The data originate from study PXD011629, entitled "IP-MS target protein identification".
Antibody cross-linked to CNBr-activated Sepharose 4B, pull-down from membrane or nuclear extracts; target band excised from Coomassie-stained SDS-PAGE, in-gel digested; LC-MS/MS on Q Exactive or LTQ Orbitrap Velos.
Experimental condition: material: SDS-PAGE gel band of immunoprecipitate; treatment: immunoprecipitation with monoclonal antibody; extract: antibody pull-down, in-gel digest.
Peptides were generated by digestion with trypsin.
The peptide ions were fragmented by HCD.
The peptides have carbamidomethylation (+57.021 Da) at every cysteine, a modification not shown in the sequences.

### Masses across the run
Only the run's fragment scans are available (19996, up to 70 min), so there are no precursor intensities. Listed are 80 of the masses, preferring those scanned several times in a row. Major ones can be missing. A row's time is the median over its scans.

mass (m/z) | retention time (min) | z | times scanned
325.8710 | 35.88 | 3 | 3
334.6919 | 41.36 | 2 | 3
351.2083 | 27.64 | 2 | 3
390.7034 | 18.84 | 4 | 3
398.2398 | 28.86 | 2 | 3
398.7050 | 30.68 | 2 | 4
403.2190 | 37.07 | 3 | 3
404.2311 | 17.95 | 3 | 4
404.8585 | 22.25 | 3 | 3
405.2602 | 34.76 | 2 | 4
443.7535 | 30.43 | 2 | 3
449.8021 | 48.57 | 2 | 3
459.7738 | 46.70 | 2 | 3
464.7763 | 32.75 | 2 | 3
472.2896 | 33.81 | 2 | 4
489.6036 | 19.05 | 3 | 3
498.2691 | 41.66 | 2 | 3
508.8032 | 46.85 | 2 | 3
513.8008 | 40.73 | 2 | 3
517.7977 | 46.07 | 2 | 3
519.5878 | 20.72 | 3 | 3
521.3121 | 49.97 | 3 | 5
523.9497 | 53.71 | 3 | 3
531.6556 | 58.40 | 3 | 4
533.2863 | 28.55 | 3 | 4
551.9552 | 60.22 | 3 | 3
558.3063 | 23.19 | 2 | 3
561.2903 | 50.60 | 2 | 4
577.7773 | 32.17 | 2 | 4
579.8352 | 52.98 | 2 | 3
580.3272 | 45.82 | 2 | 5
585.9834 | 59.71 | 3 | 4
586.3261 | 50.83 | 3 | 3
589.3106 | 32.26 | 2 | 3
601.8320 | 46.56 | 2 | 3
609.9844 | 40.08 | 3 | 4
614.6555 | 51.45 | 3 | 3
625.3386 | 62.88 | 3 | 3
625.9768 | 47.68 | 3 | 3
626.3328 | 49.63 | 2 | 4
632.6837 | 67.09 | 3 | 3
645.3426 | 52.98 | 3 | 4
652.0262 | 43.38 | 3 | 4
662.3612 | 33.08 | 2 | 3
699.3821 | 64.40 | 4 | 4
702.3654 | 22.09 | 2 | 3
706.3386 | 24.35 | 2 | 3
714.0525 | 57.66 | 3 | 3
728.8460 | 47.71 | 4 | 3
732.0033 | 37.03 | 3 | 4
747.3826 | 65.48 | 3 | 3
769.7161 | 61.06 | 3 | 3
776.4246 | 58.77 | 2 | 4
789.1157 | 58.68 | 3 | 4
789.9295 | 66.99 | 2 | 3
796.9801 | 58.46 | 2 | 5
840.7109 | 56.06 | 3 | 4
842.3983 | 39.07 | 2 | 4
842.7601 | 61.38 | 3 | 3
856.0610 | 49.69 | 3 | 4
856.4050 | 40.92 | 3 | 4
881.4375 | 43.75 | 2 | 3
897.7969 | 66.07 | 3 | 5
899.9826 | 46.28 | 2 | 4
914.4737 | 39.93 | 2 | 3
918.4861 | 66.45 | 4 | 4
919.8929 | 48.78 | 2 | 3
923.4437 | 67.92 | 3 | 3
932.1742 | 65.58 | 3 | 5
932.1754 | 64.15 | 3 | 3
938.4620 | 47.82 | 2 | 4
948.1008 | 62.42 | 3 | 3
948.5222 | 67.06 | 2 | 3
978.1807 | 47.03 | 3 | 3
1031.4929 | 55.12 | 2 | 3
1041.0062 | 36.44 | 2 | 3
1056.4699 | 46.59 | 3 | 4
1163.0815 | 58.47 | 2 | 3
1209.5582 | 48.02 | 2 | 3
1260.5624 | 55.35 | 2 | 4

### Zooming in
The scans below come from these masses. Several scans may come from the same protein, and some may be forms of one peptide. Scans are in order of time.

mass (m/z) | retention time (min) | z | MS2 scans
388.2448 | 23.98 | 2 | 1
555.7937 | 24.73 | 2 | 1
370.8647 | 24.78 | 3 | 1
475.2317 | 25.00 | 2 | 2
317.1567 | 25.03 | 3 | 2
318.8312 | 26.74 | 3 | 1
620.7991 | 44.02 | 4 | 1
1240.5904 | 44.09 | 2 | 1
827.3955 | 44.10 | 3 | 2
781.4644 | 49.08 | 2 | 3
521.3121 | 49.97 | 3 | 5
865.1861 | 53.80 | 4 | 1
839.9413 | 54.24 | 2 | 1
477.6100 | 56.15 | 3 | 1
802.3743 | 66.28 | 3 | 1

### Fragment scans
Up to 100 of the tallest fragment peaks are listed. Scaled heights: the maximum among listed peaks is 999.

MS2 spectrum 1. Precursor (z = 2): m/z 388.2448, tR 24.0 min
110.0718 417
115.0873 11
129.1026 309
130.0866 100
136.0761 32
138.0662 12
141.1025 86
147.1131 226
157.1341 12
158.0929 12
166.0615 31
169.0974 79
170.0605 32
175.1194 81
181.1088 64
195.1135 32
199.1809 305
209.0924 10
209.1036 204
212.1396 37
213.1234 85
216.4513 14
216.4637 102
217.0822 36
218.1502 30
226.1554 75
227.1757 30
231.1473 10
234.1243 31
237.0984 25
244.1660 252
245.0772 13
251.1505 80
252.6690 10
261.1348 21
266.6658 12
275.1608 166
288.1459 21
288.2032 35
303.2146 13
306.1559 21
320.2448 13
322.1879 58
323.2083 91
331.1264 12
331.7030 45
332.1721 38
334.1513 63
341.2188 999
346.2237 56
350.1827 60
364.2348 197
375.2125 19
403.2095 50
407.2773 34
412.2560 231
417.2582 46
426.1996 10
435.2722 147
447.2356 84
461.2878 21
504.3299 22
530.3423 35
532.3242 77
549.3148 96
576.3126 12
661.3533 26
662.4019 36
Marked peaks: 147.1131 is y(1) +K; 244.1660 is y(2) +P; 341.2188 is y(3) +P; 412.2560 is y(4) +A; 549.3148 is y(5) +H; 275.1608 is y(5)^2; 662.4019 is y(6) +L; 331.7030 is y(6)^2; 227.1757 is b(2) +LL; 364.2348 is b(3) +H; 435.2722 is b(4) +A; 532.3242 is b(5) +P; 266.6658 is b(5)^2; 129.1026 is y(1)-18; 130.0866 is y(1)-17; 226.1554 is y(2)-18; 323.2083 is y(3)-18; 346.2237 is b(3)-18; 417.2582 is b(4)-18; 199.1809 is a(2); 407.2773 is a(4); 504.3299 is a(5); 141.1025 is internal AP-28; 169.0974 is internal AP; 181.1088 is internal HA-28; 195.1135 is internal PP; 209.1036 is internal HA; 251.1505 is internal LH; 306.1559 is internal HAP; 322.1879 is internal LHA; 403.2095 is internal HAPP; 110.0718 is Imm-H
Likeliest peptide: LLHAPPK
Probability correct: 0.99
Runners-up: n/a
Protein: Acidic fibroblast growth factor intracellular-binding protein (FIBP, O43427, Homo sapiens)

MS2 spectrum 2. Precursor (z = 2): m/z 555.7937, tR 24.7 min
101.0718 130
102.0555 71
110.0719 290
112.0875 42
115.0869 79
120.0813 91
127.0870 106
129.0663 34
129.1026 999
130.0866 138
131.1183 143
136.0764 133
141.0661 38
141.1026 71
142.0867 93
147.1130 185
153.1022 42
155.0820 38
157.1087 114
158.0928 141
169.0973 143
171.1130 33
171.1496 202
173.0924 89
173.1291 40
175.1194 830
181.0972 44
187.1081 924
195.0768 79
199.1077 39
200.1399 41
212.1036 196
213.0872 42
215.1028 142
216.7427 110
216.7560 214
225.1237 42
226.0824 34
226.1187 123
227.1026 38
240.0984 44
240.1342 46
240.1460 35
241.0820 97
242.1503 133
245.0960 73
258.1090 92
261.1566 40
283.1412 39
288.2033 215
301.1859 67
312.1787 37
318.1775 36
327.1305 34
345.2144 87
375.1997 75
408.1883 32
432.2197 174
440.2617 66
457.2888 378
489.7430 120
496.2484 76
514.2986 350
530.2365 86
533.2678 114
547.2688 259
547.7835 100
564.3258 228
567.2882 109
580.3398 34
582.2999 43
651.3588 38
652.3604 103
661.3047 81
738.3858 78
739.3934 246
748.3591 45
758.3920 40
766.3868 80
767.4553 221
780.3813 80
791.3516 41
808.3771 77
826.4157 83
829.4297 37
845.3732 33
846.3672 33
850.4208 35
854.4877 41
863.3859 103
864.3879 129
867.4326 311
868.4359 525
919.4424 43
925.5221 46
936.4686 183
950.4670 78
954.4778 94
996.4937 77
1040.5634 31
Marked peaks: 175.1194 is y(1) +R; 564.3258 is y(4) +NFK; 826.4157 is y(6) +FD; 954.4778 is y(7) +Q; 547.2688 is b(4); 661.3047 is b(5) +N; 808.3771 is b(6) +F; 936.4686 is b(7) +K; 157.1087 is y(1)-18; 158.0928 is y(1)-17; 530.2365 is b(4)-17; 791.3516 is b(6)-17; 919.4424 is b(7)-17; 780.3813 is a(6); 101.0718 is Imm-Q; 112.0875 is Imm-R-17; 120.0813 is Imm-F
Likeliest peptide: RQFDNFKR
Probability correct: 0.99
Runners-up: n/a
Protein: Acidic fibroblast growth factor intracellular-binding protein (FIBP, O43427, Homo sapiens) (or a close relative)
Apparently also in the isolation window: VVNANQNASPNVPGKR/3 at m/z 555.63, with 457.2888 is y(4); 767.4553 is y(7); 854.4877 is y(8); 925.5221 is y(9)

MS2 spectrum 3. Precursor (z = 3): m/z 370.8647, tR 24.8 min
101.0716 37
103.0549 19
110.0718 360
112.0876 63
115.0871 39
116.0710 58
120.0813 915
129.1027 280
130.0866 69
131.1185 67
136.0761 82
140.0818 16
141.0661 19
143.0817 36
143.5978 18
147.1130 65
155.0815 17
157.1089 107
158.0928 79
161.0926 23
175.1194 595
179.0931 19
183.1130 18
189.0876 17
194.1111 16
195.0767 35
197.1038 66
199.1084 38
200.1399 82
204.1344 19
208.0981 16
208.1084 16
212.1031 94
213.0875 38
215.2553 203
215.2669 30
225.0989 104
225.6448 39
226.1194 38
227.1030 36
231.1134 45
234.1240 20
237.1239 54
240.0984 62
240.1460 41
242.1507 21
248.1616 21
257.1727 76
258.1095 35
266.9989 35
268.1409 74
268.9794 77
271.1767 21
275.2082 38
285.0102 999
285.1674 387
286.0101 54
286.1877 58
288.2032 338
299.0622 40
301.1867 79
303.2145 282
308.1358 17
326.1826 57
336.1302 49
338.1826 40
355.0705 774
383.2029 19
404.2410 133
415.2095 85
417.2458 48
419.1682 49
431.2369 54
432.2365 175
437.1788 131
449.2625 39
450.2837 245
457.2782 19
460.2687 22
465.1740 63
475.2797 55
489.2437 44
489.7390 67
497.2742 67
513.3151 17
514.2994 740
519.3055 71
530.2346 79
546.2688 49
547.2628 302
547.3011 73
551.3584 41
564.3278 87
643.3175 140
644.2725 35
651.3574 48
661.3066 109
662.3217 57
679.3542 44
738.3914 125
The same neutral mass as scan 2, in a different charge state and at about the same time. Recurring here: scan 2's b(4), b(5), y(1) and y(4).
Marked peaks: 175.1194 is y(1) +R; 303.2145 is y(2) +K; 450.2837 is y(3) +F; 225.6448 is y(3)^2; 564.3278 is y(4) +N; 679.3542 is y(5) +D; 285.1674 is b(2) +RQ; 432.2365 is b(3) +F; 547.2628 is b(4) +D; 661.3066 is b(5) +N; 157.1089 is y(1)-18; 158.0928 is y(1)-17; 286.1877 is y(2)-17; 143.5978 is y(2)-17^2; 547.3011 is y(4)-17; 662.3217 is y(5)-17; 268.1409 is b(2)-17; 415.2095 is b(3)-17; 208.1084 is b(3)-17^2; 530.2346 is b(4)-17; 257.1727 is a(2); 404.2410 is a(3); 101.0716 is Imm-Q; 112.0876 is Imm-R-17; 120.0813 is Imm-F
Likeliest peptide: RQFDNFKR
Probability correct: 0.99
Runners-up: n/a
Protein: Acidic fibroblast growth factor intracellular-binding protein (FIBP, O43427, Homo sapiens) (or a close relative)

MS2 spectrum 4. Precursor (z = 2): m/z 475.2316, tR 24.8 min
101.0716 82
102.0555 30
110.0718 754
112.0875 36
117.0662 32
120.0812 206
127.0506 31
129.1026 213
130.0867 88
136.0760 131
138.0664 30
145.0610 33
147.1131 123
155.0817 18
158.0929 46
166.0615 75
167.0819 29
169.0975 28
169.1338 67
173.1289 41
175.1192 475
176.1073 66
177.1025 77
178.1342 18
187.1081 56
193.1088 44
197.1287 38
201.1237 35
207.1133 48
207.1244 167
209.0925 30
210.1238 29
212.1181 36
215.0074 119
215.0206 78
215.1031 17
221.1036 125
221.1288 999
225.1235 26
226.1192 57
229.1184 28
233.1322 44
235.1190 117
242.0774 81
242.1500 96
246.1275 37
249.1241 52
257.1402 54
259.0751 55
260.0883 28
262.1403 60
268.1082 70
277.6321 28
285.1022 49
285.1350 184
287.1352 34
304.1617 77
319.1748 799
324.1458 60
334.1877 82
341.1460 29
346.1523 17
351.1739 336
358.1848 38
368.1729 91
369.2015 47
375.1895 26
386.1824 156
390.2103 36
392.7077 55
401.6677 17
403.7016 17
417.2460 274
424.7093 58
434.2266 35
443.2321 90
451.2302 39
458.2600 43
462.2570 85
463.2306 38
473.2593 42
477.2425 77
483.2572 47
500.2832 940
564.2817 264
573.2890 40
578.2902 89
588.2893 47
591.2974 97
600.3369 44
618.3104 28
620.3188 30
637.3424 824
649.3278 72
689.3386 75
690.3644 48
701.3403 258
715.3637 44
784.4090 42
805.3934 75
Marked peaks: 175.1192 is y(1) +R; 304.1617 is y(2) +E; 417.2460 is y(3) +L; 564.2817 is y(4) +M(ox); 701.3403 is y(5) +H; 351.1739 is y(5)^2; 424.7093 is y(6)^2 +F; 249.1241 is b(2) +TF; 386.1824 is b(3) +H; 158.0929 is y(1)-17; 287.1352 is y(2)-17; 500.2832 is y(4)-64; 637.3424 is y(5)-64; 319.1748 is y(5)-64^2; 784.4090 is y(6)-64; 392.7077 is y(6)-64^2; 368.1729 is b(3)-18; 221.1288 is a(2); 358.1848 is a(3); 443.2321 is precursor-64^2; 102.0555 is Imm-E; 110.0718 is Imm-H; 112.0875 is Imm-R-17; 120.0812 is Imm-F
Likeliest peptide: TFHM(ox)LER
Probability correct: 0.99
Runners-up: n/a
Protein: Acidic fibroblast growth factor intracellular-binding protein (FIBP, O43427, Homo sapiens)

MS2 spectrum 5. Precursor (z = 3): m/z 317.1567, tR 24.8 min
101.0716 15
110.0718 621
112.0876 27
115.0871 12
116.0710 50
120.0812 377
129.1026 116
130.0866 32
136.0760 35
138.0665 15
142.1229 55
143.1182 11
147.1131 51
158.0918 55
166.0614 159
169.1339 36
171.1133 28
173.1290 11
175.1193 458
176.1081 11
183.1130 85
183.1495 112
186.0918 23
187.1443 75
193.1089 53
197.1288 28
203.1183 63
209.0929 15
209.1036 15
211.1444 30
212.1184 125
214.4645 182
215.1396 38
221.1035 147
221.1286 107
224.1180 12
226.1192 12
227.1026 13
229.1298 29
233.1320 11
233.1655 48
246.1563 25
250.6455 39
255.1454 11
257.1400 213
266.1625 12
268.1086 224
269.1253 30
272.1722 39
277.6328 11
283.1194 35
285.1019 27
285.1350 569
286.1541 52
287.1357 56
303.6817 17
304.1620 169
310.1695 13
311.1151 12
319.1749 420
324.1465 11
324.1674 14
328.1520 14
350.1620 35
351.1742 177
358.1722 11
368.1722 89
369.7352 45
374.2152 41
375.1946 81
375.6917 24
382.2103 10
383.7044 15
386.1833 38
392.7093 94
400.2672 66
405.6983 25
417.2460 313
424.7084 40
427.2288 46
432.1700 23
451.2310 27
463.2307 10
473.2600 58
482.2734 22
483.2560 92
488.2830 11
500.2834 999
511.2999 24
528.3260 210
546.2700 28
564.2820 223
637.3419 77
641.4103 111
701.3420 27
The same neutral mass as scan 4, at another charge and at about the same time. Shared peaks include scan 4's b(3), y(1), y(2), y(3), y(4), y(5), y(5)^2 and y(6)^2.
Marked peaks: 175.1193 is y(1) +R; 304.1620 is y(2) +E; 417.2460 is y(3) +L; 564.2820 is y(4) +M(ox); 701.3420 is y(5) +H; 351.1742 is y(5)^2; 424.7084 is y(6)^2 +F; 386.1833 is b(3) +TFH; 158.0918 is y(1)-17; 286.1541 is y(2)-18; 287.1357 is y(2)-17; 500.2834 is y(4)-64; 546.2700 is y(4)-18; 637.3419 is y(5)-64; 319.1749 is y(5)-64^2; 392.7093 is y(6)-64^2; 368.1722 is b(3)-18; 221.1286 is a(2); 432.1700 is internal FHM(ox); 110.0718 is Imm-H; 112.0876 is Imm-R-17; 120.0812 is Imm-F
Likeliest peptide: TFHM(ox)LER
Probability correct: 0.99
Runners-up: n/a
Protein: Acidic fibroblast growth factor intracellular-binding protein (FIBP, O43427, Homo sapiens)

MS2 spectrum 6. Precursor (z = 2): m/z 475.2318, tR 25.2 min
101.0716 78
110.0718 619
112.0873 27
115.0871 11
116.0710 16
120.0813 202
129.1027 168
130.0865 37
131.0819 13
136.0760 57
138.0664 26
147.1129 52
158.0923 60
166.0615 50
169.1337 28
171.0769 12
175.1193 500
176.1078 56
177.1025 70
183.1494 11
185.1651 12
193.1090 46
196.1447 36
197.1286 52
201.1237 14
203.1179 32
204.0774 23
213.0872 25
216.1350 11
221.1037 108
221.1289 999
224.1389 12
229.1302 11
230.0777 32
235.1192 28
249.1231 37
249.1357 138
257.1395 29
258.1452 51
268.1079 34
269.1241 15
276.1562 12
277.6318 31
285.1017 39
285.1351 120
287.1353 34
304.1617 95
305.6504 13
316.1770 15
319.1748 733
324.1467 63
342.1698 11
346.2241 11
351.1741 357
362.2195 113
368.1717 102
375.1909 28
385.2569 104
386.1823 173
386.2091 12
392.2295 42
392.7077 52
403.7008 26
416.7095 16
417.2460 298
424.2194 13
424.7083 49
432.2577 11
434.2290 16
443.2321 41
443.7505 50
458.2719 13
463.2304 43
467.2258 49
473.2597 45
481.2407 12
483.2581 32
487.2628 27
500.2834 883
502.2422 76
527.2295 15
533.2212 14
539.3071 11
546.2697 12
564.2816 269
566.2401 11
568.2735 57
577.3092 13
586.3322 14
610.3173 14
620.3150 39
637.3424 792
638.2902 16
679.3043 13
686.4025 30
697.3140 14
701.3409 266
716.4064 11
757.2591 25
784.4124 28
The same precursor as scan 4 and at about the same time. The peaks in common include that scan's b(3), y(1), y(2), y(3), y(4), y(5), y(5)^2 and y(6)^2.
Marked peaks: 175.1193 is y(1) +R; 304.1617 is y(2) +E; 417.2460 is y(3) +L; 564.2816 is y(4) +M(ox); 701.3409 is y(5) +H; 351.1741 is y(5)^2; 424.7083 is y(6)^2 +F; 249.1231 is b(2) +TF; 386.1823 is b(3) +H; 533.2212 is b(4) +M(ox); 158.0923 is y(1)-17; 287.1353 is y(2)-17; 500.2834 is y(4)-64; 546.2697 is y(4)-18; 637.3424 is y(5)-64; 319.1748 is y(5)-64^2; 342.1698 is y(5)-18^2; 784.4124 is y(6)-64; 392.7077 is y(6)-64^2; 368.1717 is b(3)-18; 221.1289 is a(2); 443.2321 is precursor-64^2; 257.1395 is internal FH-28; 285.1017 is internal HM(ox); 285.1351 is internal FH; 527.2295 is internal HM(ox)LE; 110.0718 is Imm-H; 112.0873 is Imm-R-17; 120.0813 is Imm-F
Likeliest peptide: TFHM(ox)LER
Probability correct: 0.99
Runners-up: n/a
Protein: Acidic fibroblast growth factor intracellular-binding protein (FIBP, O43427, Homo sapiens)

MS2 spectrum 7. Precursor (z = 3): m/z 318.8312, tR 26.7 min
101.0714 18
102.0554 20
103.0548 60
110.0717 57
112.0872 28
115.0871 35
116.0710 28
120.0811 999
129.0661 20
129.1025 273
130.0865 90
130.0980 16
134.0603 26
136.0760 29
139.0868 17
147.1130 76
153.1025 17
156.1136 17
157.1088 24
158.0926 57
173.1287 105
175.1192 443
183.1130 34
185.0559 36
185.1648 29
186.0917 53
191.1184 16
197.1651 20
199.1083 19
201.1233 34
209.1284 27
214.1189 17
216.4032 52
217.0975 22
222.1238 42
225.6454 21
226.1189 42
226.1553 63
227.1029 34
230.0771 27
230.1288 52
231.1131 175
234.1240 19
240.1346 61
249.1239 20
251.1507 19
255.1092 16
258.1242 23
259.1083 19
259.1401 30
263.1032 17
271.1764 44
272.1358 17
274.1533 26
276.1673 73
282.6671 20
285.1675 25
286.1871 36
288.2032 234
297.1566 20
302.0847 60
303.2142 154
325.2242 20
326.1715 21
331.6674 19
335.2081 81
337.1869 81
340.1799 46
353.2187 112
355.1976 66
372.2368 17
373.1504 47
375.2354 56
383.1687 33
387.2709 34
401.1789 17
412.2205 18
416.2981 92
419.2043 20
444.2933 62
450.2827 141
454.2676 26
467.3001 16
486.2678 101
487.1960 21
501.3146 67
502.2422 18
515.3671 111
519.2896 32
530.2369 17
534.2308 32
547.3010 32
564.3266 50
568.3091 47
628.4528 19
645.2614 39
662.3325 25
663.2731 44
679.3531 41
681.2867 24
Compared with scan 3, this peptide measures about 156.10 Da lighter. The peaks in common include scan 3's y(1), y(2), y(3), y(3)^2, y(4) and y(5).
Marked peaks: 175.1192 is y(1) +R; 303.2142 is y(2) +K; 450.2827 is y(3) +F; 225.6454 is y(3)^2; 564.3266 is y(4) +N; 282.6671 is y(4)^2; 679.3531 is y(5) +D; 340.1799 is y(5)^2; 157.1088 is y(1)-18; 158.0926 is y(1)-17; 286.1871 is y(2)-17; 547.3010 is y(4)-17; 274.1533 is y(4)-17^2; 662.3325 is y(5)-17; 331.6674 is y(5)-17^2; 258.1242 is b(2)-18; 259.1083 is b(2)-17; 373.1504 is b(3)-18; 487.1960 is b(4)-18; 101.0714 is a(1); 112.0872 is Imm-R-17; 120.0811 is Imm-F
Likeliest peptide: QFDNFKR
Probability correct: 0.99
Runners-up: n/a
Protein: Acidic fibroblast growth factor intracellular-binding protein (FIBP, O43427, Homo sapiens) (or a close relative)

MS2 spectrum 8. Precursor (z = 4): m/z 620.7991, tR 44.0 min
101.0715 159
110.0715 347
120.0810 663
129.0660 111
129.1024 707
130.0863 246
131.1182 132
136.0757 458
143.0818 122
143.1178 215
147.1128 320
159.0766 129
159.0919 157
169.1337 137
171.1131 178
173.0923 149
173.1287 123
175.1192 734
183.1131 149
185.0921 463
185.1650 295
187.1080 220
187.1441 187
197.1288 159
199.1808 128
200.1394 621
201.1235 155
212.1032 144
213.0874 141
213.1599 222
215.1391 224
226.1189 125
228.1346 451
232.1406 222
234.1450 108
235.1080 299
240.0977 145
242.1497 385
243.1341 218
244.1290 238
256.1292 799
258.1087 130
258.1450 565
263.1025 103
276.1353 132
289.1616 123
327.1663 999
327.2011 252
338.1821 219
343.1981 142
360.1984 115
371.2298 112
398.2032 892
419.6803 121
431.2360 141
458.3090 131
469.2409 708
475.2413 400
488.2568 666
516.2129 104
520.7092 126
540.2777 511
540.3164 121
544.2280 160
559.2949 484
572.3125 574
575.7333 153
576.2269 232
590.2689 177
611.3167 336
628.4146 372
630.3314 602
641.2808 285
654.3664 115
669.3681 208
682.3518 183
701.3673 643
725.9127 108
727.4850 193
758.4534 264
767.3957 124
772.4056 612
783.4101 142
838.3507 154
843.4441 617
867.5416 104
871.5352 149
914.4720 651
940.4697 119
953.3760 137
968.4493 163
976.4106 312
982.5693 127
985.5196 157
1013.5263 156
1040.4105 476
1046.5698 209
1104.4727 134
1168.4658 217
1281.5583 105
Marked peaks: 175.1192 is y(1) +R; 338.1821 is y(2) +Y; 475.2413 is y(3) +H; 590.2689 is y(4) +D; 838.3507 is y(6) +TM(ox); 419.6803 is y(6)^2; 953.3760 is y(7) +D; 1040.4105 is y(8) +S; 520.7092 is y(8)^2; 1168.4658 is y(9) +Q; 1281.5583 is y(10) +L; 641.2808 is y(10)^2; 258.1450 is b(3) +SGI; 371.2298 is b(4) +L; 976.4106 is y(8)-64; 1104.4727 is y(9)-64; 575.7333 is y(9)-18^2; 576.2269 is y(9)-17^2; 940.4697 is b(10)-18; 101.0715 is Imm-Q; 110.0715 is Imm-H; 136.0757 is Imm-Y
Likeliest peptide: SGILEQTGATAAVLQSDTM(ox)DHYR
Probability correct: 0.98
Runners-up: n/a
Protein: Acidic fibroblast growth factor intracellular-binding protein (FIBP, O43427, Homo sapiens)

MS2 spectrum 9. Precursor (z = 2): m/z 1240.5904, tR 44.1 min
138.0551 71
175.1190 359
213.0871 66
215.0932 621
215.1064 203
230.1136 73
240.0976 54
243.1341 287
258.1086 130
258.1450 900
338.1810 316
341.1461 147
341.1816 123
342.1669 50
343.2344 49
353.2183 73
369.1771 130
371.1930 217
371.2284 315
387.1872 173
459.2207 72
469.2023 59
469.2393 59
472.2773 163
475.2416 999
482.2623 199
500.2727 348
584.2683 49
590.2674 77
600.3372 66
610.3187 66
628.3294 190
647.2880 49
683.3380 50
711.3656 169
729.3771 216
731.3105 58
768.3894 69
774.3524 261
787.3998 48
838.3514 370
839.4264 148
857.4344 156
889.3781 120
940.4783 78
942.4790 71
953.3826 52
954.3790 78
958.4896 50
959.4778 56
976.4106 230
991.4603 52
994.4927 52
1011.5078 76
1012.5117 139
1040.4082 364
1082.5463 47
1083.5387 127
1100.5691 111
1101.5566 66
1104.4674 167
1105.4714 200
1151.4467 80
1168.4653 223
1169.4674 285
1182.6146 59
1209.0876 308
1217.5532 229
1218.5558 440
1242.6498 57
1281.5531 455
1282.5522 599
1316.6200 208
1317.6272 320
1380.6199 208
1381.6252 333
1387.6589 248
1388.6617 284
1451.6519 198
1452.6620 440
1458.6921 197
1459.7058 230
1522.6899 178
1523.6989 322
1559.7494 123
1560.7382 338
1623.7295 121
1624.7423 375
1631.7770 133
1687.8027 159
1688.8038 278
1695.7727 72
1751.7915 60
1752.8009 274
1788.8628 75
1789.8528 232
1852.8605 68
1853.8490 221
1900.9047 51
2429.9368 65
Same neutral mass as scan 8, at another charge and at about the same time. The peaks in common include scan 8's y(2), y(3), y(4), y(6), y(7), y(8), y(9) and y(10).
Marked peaks: 175.1190 is y(1) +R; 338.1810 is y(2) +Y; 475.2416 is y(3) +H; 590.2674 is y(4) +D; 838.3514 is y(6) +TM(ox); 953.3826 is y(7) +D; 1040.4082 is y(8) +S; 1168.4653 is y(9) +Q; 1281.5531 is y(10) +L; 1380.6199 is y(11) +V; 1451.6519 is y(12) +A; 1522.6899 is y(13) +A; 1623.7295 is y(14) +T; 1751.7915 is y(16) +GA; 1852.8605 is y(17) +T; 258.1450 is b(3) +SGI; 371.2284 is b(4) +L; 500.2727 is b(5) +E; 628.3294 is b(6) +Q; 729.3771 is b(7) +T; 857.4344 is b(9) +GA; 958.4896 is b(10) +T; 1100.5691 is b(12) +AA; 774.3524 is y(6)-64; 889.3781 is y(7)-64; 976.4106 is y(8)-64; 1104.4674 is y(9)-64; 1151.4467 is y(9)-17; 1217.5532 is y(10)-64; 1316.6200 is y(11)-64; 1387.6589 is y(12)-64; 1458.6921 is y(13)-64; 1559.7494 is y(14)-64; 1687.8027 is y(16)-64; 353.2183 is b(4)-18; 482.2623 is b(5)-18; 610.3187 is b(6)-18; 711.3656 is b(7)-18; 768.3894 is b(8)-18; 839.4264 is b(9)-18; 940.4783 is b(10)-18; 1011.5078 is b(11)-18; 1082.5463 is b(12)-18; 1083.5387 is b(12)-17; 343.2344 is a(4); 472.2773 is a(5); 600.3372 is a(6); 230.1136 is internal QT; 240.0976 is internal EQ-18; 243.1341 is internal LE; 258.1086 is internal EQ; 371.1930 is internal LEQ; 1105.4714 is y(9)-64 M+1; 1169.4674 is y(9) M+1; 1282.5522 is y(10) M+1; 1317.6272 is y(11)-64 M+1; 1381.6252 is y(11) M+1; 1388.6617 is y(12)-64 M+1; 1459.7058 is y(13)-64 M+1; 1523.6989 is y(13) M+1; 1688.8038 is y(16)-64 M+1
Likeliest peptide: SGILEQTGATAAVLQSDTM(ox)DHYR
Probability correct: 0.99
Runners-up: n/a
Protein: Acidic fibroblast growth factor intracellular-binding protein (FIBP, O43427, Homo sapiens)

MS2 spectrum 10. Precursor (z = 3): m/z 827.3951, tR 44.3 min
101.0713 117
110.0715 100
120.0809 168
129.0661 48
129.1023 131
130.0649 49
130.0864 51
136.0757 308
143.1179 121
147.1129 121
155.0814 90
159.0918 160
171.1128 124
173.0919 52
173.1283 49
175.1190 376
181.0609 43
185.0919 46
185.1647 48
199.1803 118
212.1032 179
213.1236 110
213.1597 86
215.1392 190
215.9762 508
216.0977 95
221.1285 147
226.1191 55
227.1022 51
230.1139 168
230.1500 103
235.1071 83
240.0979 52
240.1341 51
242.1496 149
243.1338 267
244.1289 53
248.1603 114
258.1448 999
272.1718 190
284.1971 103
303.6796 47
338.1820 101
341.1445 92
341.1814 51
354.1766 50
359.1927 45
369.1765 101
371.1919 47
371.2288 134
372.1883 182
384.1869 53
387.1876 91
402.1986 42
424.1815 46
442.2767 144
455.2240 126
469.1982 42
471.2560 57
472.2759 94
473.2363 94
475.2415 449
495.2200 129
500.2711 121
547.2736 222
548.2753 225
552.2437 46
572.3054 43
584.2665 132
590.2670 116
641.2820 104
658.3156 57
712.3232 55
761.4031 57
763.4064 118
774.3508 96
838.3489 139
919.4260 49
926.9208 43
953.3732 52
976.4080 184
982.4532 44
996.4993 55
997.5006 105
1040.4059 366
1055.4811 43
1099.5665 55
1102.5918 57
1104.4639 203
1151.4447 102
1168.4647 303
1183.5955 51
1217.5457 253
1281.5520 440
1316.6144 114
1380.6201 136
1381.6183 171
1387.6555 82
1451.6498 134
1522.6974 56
The same neutral mass as scan 9, in a different charge state and at about the same time. Recurring here: scan 9's y(6), y(7), y(8), y(9), y(10), y(11), y(12) and y(13).
Marked peaks: 175.1190 is y(1) +R; 338.1820 is y(2) +Y; 475.2415 is y(3) +H; 590.2670 is y(4) +D; 838.3489 is y(6) +TM(ox); 953.3732 is y(7) +D; 1040.4059 is y(8) +S; 1168.4647 is y(9) +Q; 1281.5520 is y(10) +L; 641.2820 is y(10)^2; 1380.6201 is y(11) +V; 1451.6498 is y(12) +A; 1522.6974 is y(13) +A; 926.9208 is y(17)^2; 1055.4811 is y(19)^2 +EQ; 258.1448 is b(3) +SGI; 371.2288 is b(4) +L; 500.2711 is b(5) +E; 774.3508 is y(6)-64; 976.4080 is y(8)-64; 1104.4639 is y(9)-64; 1151.4447 is y(9)-17; 1217.5457 is y(10)-64; 1316.6144 is y(11)-64; 1387.6555 is y(12)-64; 982.4532 is y(18)-17^2; 240.1341 is b(3)-18; 230.1500 is a(3); 472.2759 is a(5); 212.1032 is internal TGA-18; 226.1191 is internal ATA-18; 230.1139 is internal TGA; 242.1496 is internal AAV; 244.1289 is internal ATA; 284.1971 is internal GIL; 371.1919 is internal LEQ; 101.0713 is Imm-Q; 110.0715 is Imm-H; 136.0757 is Imm-Y; 1381.6183 is y(11) M+1
Likeliest peptide: SGILEQTGATAAVLQSDTM(ox)DHYR
Probability correct: 0.99
Runners-up: n/a
Protein: Acidic fibroblast growth factor intracellular-binding protein (FIBP, O43427, Homo sapiens)

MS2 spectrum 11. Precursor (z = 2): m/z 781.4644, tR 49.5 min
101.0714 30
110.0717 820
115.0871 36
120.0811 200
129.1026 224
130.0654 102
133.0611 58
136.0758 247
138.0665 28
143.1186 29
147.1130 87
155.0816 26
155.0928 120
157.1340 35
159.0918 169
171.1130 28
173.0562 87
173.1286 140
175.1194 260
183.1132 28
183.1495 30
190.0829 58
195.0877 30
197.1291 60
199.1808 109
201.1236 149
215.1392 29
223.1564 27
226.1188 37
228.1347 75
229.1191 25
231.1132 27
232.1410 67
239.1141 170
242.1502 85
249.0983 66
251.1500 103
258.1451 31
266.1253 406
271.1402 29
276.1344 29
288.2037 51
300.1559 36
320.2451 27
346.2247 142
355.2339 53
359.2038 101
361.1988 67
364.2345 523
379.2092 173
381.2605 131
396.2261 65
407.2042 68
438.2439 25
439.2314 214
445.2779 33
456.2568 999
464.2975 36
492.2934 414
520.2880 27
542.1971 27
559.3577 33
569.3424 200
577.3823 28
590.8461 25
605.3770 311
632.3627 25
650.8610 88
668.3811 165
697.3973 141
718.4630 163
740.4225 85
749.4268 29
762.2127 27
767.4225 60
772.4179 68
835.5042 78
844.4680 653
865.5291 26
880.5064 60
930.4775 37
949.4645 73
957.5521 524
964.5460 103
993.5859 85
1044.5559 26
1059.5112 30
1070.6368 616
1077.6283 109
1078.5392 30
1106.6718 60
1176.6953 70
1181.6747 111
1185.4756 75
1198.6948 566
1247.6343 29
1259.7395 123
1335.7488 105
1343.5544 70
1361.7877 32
Marked peaks: 175.1194 is y(1) +R; 359.2038 is y(3) +PS; 456.2568 is y(4) +P; 569.3424 is y(5) +I; 697.3973 is y(6) +Q; 844.4680 is y(7) +F; 957.5521 is y(8) +I; 1070.6368 is y(9) +L; 1198.6948 is y(10) +Q; 1335.7488 is y(11) +H; 668.3811 is y(11)^2; 364.2345 is b(3) +LLH; 492.2934 is b(4) +Q; 605.3770 is b(5) +L; 718.4630 is b(6) +I; 865.5291 is b(7) +F; 993.5859 is b(8) +Q; 1106.6718 is b(9) +I; 438.2439 is y(4)-18; 439.2314 is y(4)-17; 1181.6747 is y(10)-17; 590.8461 is y(10)-18^2; 346.2247 is b(3)-18; 199.1808 is a(2); 464.2975 is a(4); 577.3823 is a(5); 223.1564 is internal LH-28; 242.1502 is internal QL; 251.1500 is internal LH; 266.1253 is internal HQ; 276.1344 is internal FQ; 355.2339 is internal QLI; 379.2092 is internal LHQ; 101.0714 is Imm-Q; 110.0717 is Imm-H; 120.0811 is Imm-F
Likeliest peptide: LLHQLIFQIPPSR
Probability correct: 0.99
Runners-up: n/a
Protein: Acidic fibroblast growth factor intracellular-binding protein (FIBP, O43427, Homo sapiens)

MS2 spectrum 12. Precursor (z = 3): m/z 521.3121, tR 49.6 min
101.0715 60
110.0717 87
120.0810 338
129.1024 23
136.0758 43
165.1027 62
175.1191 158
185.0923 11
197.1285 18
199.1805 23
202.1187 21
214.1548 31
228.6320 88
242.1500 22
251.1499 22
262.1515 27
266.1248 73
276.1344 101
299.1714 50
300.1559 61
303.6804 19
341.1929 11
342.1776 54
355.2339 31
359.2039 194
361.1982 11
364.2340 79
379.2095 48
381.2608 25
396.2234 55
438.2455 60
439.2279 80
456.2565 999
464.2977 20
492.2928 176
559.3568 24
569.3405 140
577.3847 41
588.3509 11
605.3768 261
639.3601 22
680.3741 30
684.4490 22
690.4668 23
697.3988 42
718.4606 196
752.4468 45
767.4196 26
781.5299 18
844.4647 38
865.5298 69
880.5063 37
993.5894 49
The same neutral mass as scan 11, at another charge and at about the same time. The peaks in common include scan 11's b(7), b(8), y(1), y(3), y(4), y(5), y(6) and y(7).
Marked peaks: 175.1191 is y(1) +R; 262.1515 is y(2) +S; 359.2039 is y(3) +P; 456.2565 is y(4) +P; 228.6320 is y(4)^2; 569.3405 is y(5) +I; 697.3988 is y(6) +Q; 844.4647 is y(7) +F; 364.2340 is b(3) +LLH; 492.2928 is b(4) +Q; 605.3768 is b(5) +L; 718.4606 is b(6) +I; 865.5298 is b(7) +F; 993.5894 is b(8) +Q; 341.1929 is y(3)-18; 342.1776 is y(3)-17; 438.2455 is y(4)-18; 439.2279 is y(4)-17; 680.3741 is y(6)-17; 588.3509 is b(5)-17; 199.1805 is a(2); 464.2977 is a(4); 577.3847 is a(5); 690.4668 is a(6); 185.0923 is internal PS; 214.1548 is internal QL-28; 242.1500 is internal QL; 251.1499 is internal LH; 266.1248 is internal HQ; 276.1344 is internal FQ; 355.2339 is internal QLI; 379.2095 is internal LHQ; 101.0715 is Imm-Q; 110.0717 is Imm-H; 120.0810 is Imm-F
Likeliest peptide: LLHQLIFQIPPSR
Probability correct: 0.99
Runners-up: n/a
Protein: Acidic fibroblast growth factor intracellular-binding protein (FIBP, O43427, Homo sapiens)

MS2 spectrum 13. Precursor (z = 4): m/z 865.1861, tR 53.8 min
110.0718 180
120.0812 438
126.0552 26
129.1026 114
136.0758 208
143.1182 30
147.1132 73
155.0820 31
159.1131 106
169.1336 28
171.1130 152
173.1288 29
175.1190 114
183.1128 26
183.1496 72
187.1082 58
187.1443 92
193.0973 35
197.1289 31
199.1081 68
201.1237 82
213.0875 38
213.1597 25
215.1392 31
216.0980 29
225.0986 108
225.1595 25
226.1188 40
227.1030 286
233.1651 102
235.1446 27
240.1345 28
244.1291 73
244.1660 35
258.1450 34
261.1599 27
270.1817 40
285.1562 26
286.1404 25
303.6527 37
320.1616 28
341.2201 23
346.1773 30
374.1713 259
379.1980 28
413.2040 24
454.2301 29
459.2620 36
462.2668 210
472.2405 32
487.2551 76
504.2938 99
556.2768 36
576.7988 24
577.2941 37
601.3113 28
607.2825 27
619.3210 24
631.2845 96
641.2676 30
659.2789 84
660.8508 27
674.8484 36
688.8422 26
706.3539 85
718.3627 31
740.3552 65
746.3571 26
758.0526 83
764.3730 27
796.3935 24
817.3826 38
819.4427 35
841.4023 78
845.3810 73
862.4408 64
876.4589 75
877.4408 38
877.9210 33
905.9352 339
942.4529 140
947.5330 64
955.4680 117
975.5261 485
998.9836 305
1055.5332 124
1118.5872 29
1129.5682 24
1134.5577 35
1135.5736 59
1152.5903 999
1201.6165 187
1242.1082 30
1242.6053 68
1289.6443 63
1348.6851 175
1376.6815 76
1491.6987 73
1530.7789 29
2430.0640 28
Marked peaks: 175.1190 is y(1) +R; 462.2668 is y(4) +SVT; 577.2941 is y(5) +D; 740.3552 is y(6) +Y; 841.4023 is y(7) +T; 942.4529 is y(8) +T; 1055.5332 is y(9) +I; 1152.5903 is y(10) +P; 576.7988 is y(10)^2; 1289.6443 is y(11) +H; 1376.6815 is y(12) +S; 688.8422 is y(12)^2; 1491.6987 is y(13) +D; 746.3571 is y(13)^2; 905.9352 is y(16)^2 +GYV; 955.4680 is y(17)^2 +V; 998.9836 is y(18)^2 +S; 1242.1082 is y(22)^2; 171.1130 is b(2) +LG; 270.1817 is b(3) +V; 472.2405 is b(5) +SD; 819.4427 is b(8) +PIH; 876.4589 is b(9) +G; 975.5261 is b(10) +V; 1201.6165 is b(12) +PE; 601.3113 is b(12)^2; 1348.6851 is b(13) +F; 674.8484 is b(13)^2; 454.2301 is b(5)-18; 143.1182 is a(2); 947.5330 is a(10); 159.1131 is internal VS-28; 169.1336 is internal VP-28; 173.1288 is internal IS-28; 183.1128 is internal IS-18; 187.1082 is internal VS; 187.1443 is internal IT-28; 197.1289 is internal VP; 199.1081 is internal PE-28; 201.1237 is internal IS; 213.0875 is internal DP; 215.1392 is internal IT; 225.0986 is internal SH; 226.1188 is internal GVS-18; 227.1030 is internal PE; 233.1651 is internal FI-28; 244.1291 is internal GVS; 261.1599 is internal FI; 320.1616 is internal VGY; 374.1713 is internal PEF; 413.2040 is internal SDPI; 487.2551 is internal PEFI; 504.2938 is internal PIHGV; 110.0718 is Imm-H; 120.0812 is Imm-F; 136.0758 is Imm-Y; 1242.6053 is y(22)^2 M+1
Likeliest peptide: LGVSDPIHGVPEFISVGYVDSHPITTYDSVTR
Probability correct: 0.99
Runners-up: n/a
Protein: Major histocompatibility complex class I-related protein 1 (MR1, Q95460, Homo sapiens)

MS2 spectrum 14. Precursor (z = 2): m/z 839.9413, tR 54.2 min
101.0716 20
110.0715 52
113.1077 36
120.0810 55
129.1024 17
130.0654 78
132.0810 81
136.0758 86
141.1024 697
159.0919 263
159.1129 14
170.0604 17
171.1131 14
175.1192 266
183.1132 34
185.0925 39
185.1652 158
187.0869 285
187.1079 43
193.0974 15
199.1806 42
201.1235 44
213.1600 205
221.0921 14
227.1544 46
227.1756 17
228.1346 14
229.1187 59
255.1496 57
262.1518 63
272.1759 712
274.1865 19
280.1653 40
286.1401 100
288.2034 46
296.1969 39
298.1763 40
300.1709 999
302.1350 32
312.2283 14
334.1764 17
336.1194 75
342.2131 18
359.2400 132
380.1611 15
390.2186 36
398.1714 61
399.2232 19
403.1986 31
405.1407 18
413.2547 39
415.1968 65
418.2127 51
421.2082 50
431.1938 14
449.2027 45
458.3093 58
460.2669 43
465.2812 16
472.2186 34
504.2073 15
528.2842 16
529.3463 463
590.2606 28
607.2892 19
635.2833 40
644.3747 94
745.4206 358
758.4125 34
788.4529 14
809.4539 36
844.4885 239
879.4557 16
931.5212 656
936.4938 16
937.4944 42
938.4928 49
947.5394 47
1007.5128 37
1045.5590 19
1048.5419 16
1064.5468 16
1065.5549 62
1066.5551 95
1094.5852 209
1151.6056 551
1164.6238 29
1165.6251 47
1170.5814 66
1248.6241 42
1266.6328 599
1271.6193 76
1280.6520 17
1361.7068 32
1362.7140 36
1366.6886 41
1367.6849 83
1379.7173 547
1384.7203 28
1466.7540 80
Marked peaks: 175.1192 is y(1) +R; 288.2034 is y(2) +L; 359.2400 is y(3) +A; 458.3093 is y(4) +V; 529.3463 is y(5) +A; 644.3747 is y(6) +D; 745.4206 is y(7) +T; 844.4885 is y(8) +V; 931.5212 is y(9) +S; 1094.5852 is y(10) +Y; 1151.6056 is y(11) +G; 1266.6328 is y(12) +D; 1379.7173 is y(13) +L; 300.1709 is b(2) +LW; 413.2547 is b(3) +L; 528.2842 is b(4) +D; 342.2131 is y(3)-17; 1248.6241 is y(12)-18; 1361.7068 is y(13)-18; 272.1759 is a(2); 159.1129 is internal SV-28; 171.1131 is internal AV; 183.1132 is internal VT-18; 187.1079 is internal SV; 193.0974 is internal GY-28; 201.1235 is internal VT; 221.0921 is internal GY; 229.1187 is internal LD; 286.1401 is internal LDG; 336.1194 is internal DGY; 415.1968 is internal WLD; 449.2027 is internal LDGY; 472.2186 is internal WLDG; 136.0758 is Imm-Y; 159.0919 is Imm-W; 1362.7140 is y(13)-18 M+1
Likeliest peptide: LWLDGYSVTDAVALR
Probability correct: 0.99
Runners-up: n/a
Protein: Acidic fibroblast growth factor intracellular-binding protein (FIBP, O43427, Homo sapiens)

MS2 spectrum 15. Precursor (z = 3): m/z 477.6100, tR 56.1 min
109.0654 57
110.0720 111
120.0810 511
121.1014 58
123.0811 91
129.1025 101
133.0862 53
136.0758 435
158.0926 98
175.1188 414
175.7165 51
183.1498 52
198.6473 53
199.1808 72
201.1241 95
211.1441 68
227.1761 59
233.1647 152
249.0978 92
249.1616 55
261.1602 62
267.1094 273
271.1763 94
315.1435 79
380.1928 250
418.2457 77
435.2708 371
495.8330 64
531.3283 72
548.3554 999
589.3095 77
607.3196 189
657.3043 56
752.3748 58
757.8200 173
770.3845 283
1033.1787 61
Marked peaks: 175.1188 is y(1) +R; 435.2708 is y(3) +FL; 548.3554 is y(4) +I; 267.1094 is b(2) +EH; 380.1928 is b(3) +L; 607.3196 is b(5) +IN; 770.3845 is b(6) +Y; 158.0926 is y(1)-17; 271.1763 is y(2)-17; 418.2457 is y(3)-17; 531.3283 is y(4)-17; 249.0978 is b(2)-18; 589.3095 is b(5)-18; 752.3748 is b(6)-18; 199.1808 is internal LI-28; 227.1761 is internal LI; 233.1647 is internal IF-28; 261.1602 is internal IF; 110.0720 is Imm-H; 120.0810 is Imm-F; 136.0758 is Imm-Y
Likeliest peptide: EHLINYIIFLR
Probability correct: 0.99
Runners-up: n/a
Protein: Transmembrane protein 41B (TMEM41B, Q5BJD5, Homo sapiens)

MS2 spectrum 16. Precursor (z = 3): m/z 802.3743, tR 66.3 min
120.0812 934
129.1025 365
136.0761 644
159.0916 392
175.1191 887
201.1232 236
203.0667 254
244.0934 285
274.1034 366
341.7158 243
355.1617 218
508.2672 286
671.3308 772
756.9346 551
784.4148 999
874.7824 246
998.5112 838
Marked peaks: 175.1191 is y(1) +R; 508.2672 is y(3) +WF; 671.3308 is y(4) +Y; 784.4148 is y(5) +I; 998.5112 is y(7) +DV; 203.0667 is b(2) +SD; 274.1034 is b(3) +A; 120.0812 is Imm-F; 136.0761 is Imm-Y; 159.0916 is Imm-W
Likeliest peptide: SDAAWEDKDEFLDVIYWFR
Probability correct: 0.90
Runners-up: n/a
Protein: GEL complex subunit OPTI (RAB5IF, Q9BUV8, Homo sapiens)

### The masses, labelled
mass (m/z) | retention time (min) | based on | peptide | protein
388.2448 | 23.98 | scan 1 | LLHAPPK | FIBP
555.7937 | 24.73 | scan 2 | RQFDNFKR | FIBP (or a close relative)
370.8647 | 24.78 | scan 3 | RQFDNFKR | FIBP (or a close relative)
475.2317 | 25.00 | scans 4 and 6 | TFHM(ox)LER | FIBP
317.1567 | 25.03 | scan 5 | TFHM(ox)LER | FIBP
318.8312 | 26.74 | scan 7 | QFDNFKR | FIBP (or a close relative)
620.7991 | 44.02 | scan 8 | SGILEQTGATAAVLQSDTM(ox)DHYR | FIBP
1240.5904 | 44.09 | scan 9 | SGILEQTGATAAVLQSDTM(ox)DHYR | FIBP
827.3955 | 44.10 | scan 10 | SGILEQTGATAAVLQSDTM(ox)DHYR | FIBP
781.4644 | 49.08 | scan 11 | LLHQLIFQIPPSR | FIBP
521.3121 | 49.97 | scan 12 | LLHQLIFQIPPSR | FIBP
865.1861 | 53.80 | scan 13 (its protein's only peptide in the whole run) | LGVSDPIHGVPEFISVGYVDSHPITTYDSVTR | MR1 (rests on one peptide)
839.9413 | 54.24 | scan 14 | LWLDGYSVTDAVALR | FIBP
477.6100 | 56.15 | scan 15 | EHLINYIIFLR | TMEM41B
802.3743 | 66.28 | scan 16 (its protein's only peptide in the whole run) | SDAAWEDKDEFLDVIYWFR | RAB5IF (rests on one peptide)

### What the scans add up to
- Scans 1, 2, 3, 4, 5, 6, 7, 8, 9, 10, 11, 12 and 14: 7 peptides of Acidic fibroblast growth factor intracellular-binding protein (FIBP, O43427, Homo sapiens). These scans cover residues 22-36, 39-88 and 136-143 of its 364 residues. 2 of the peptides could also come from a close relative.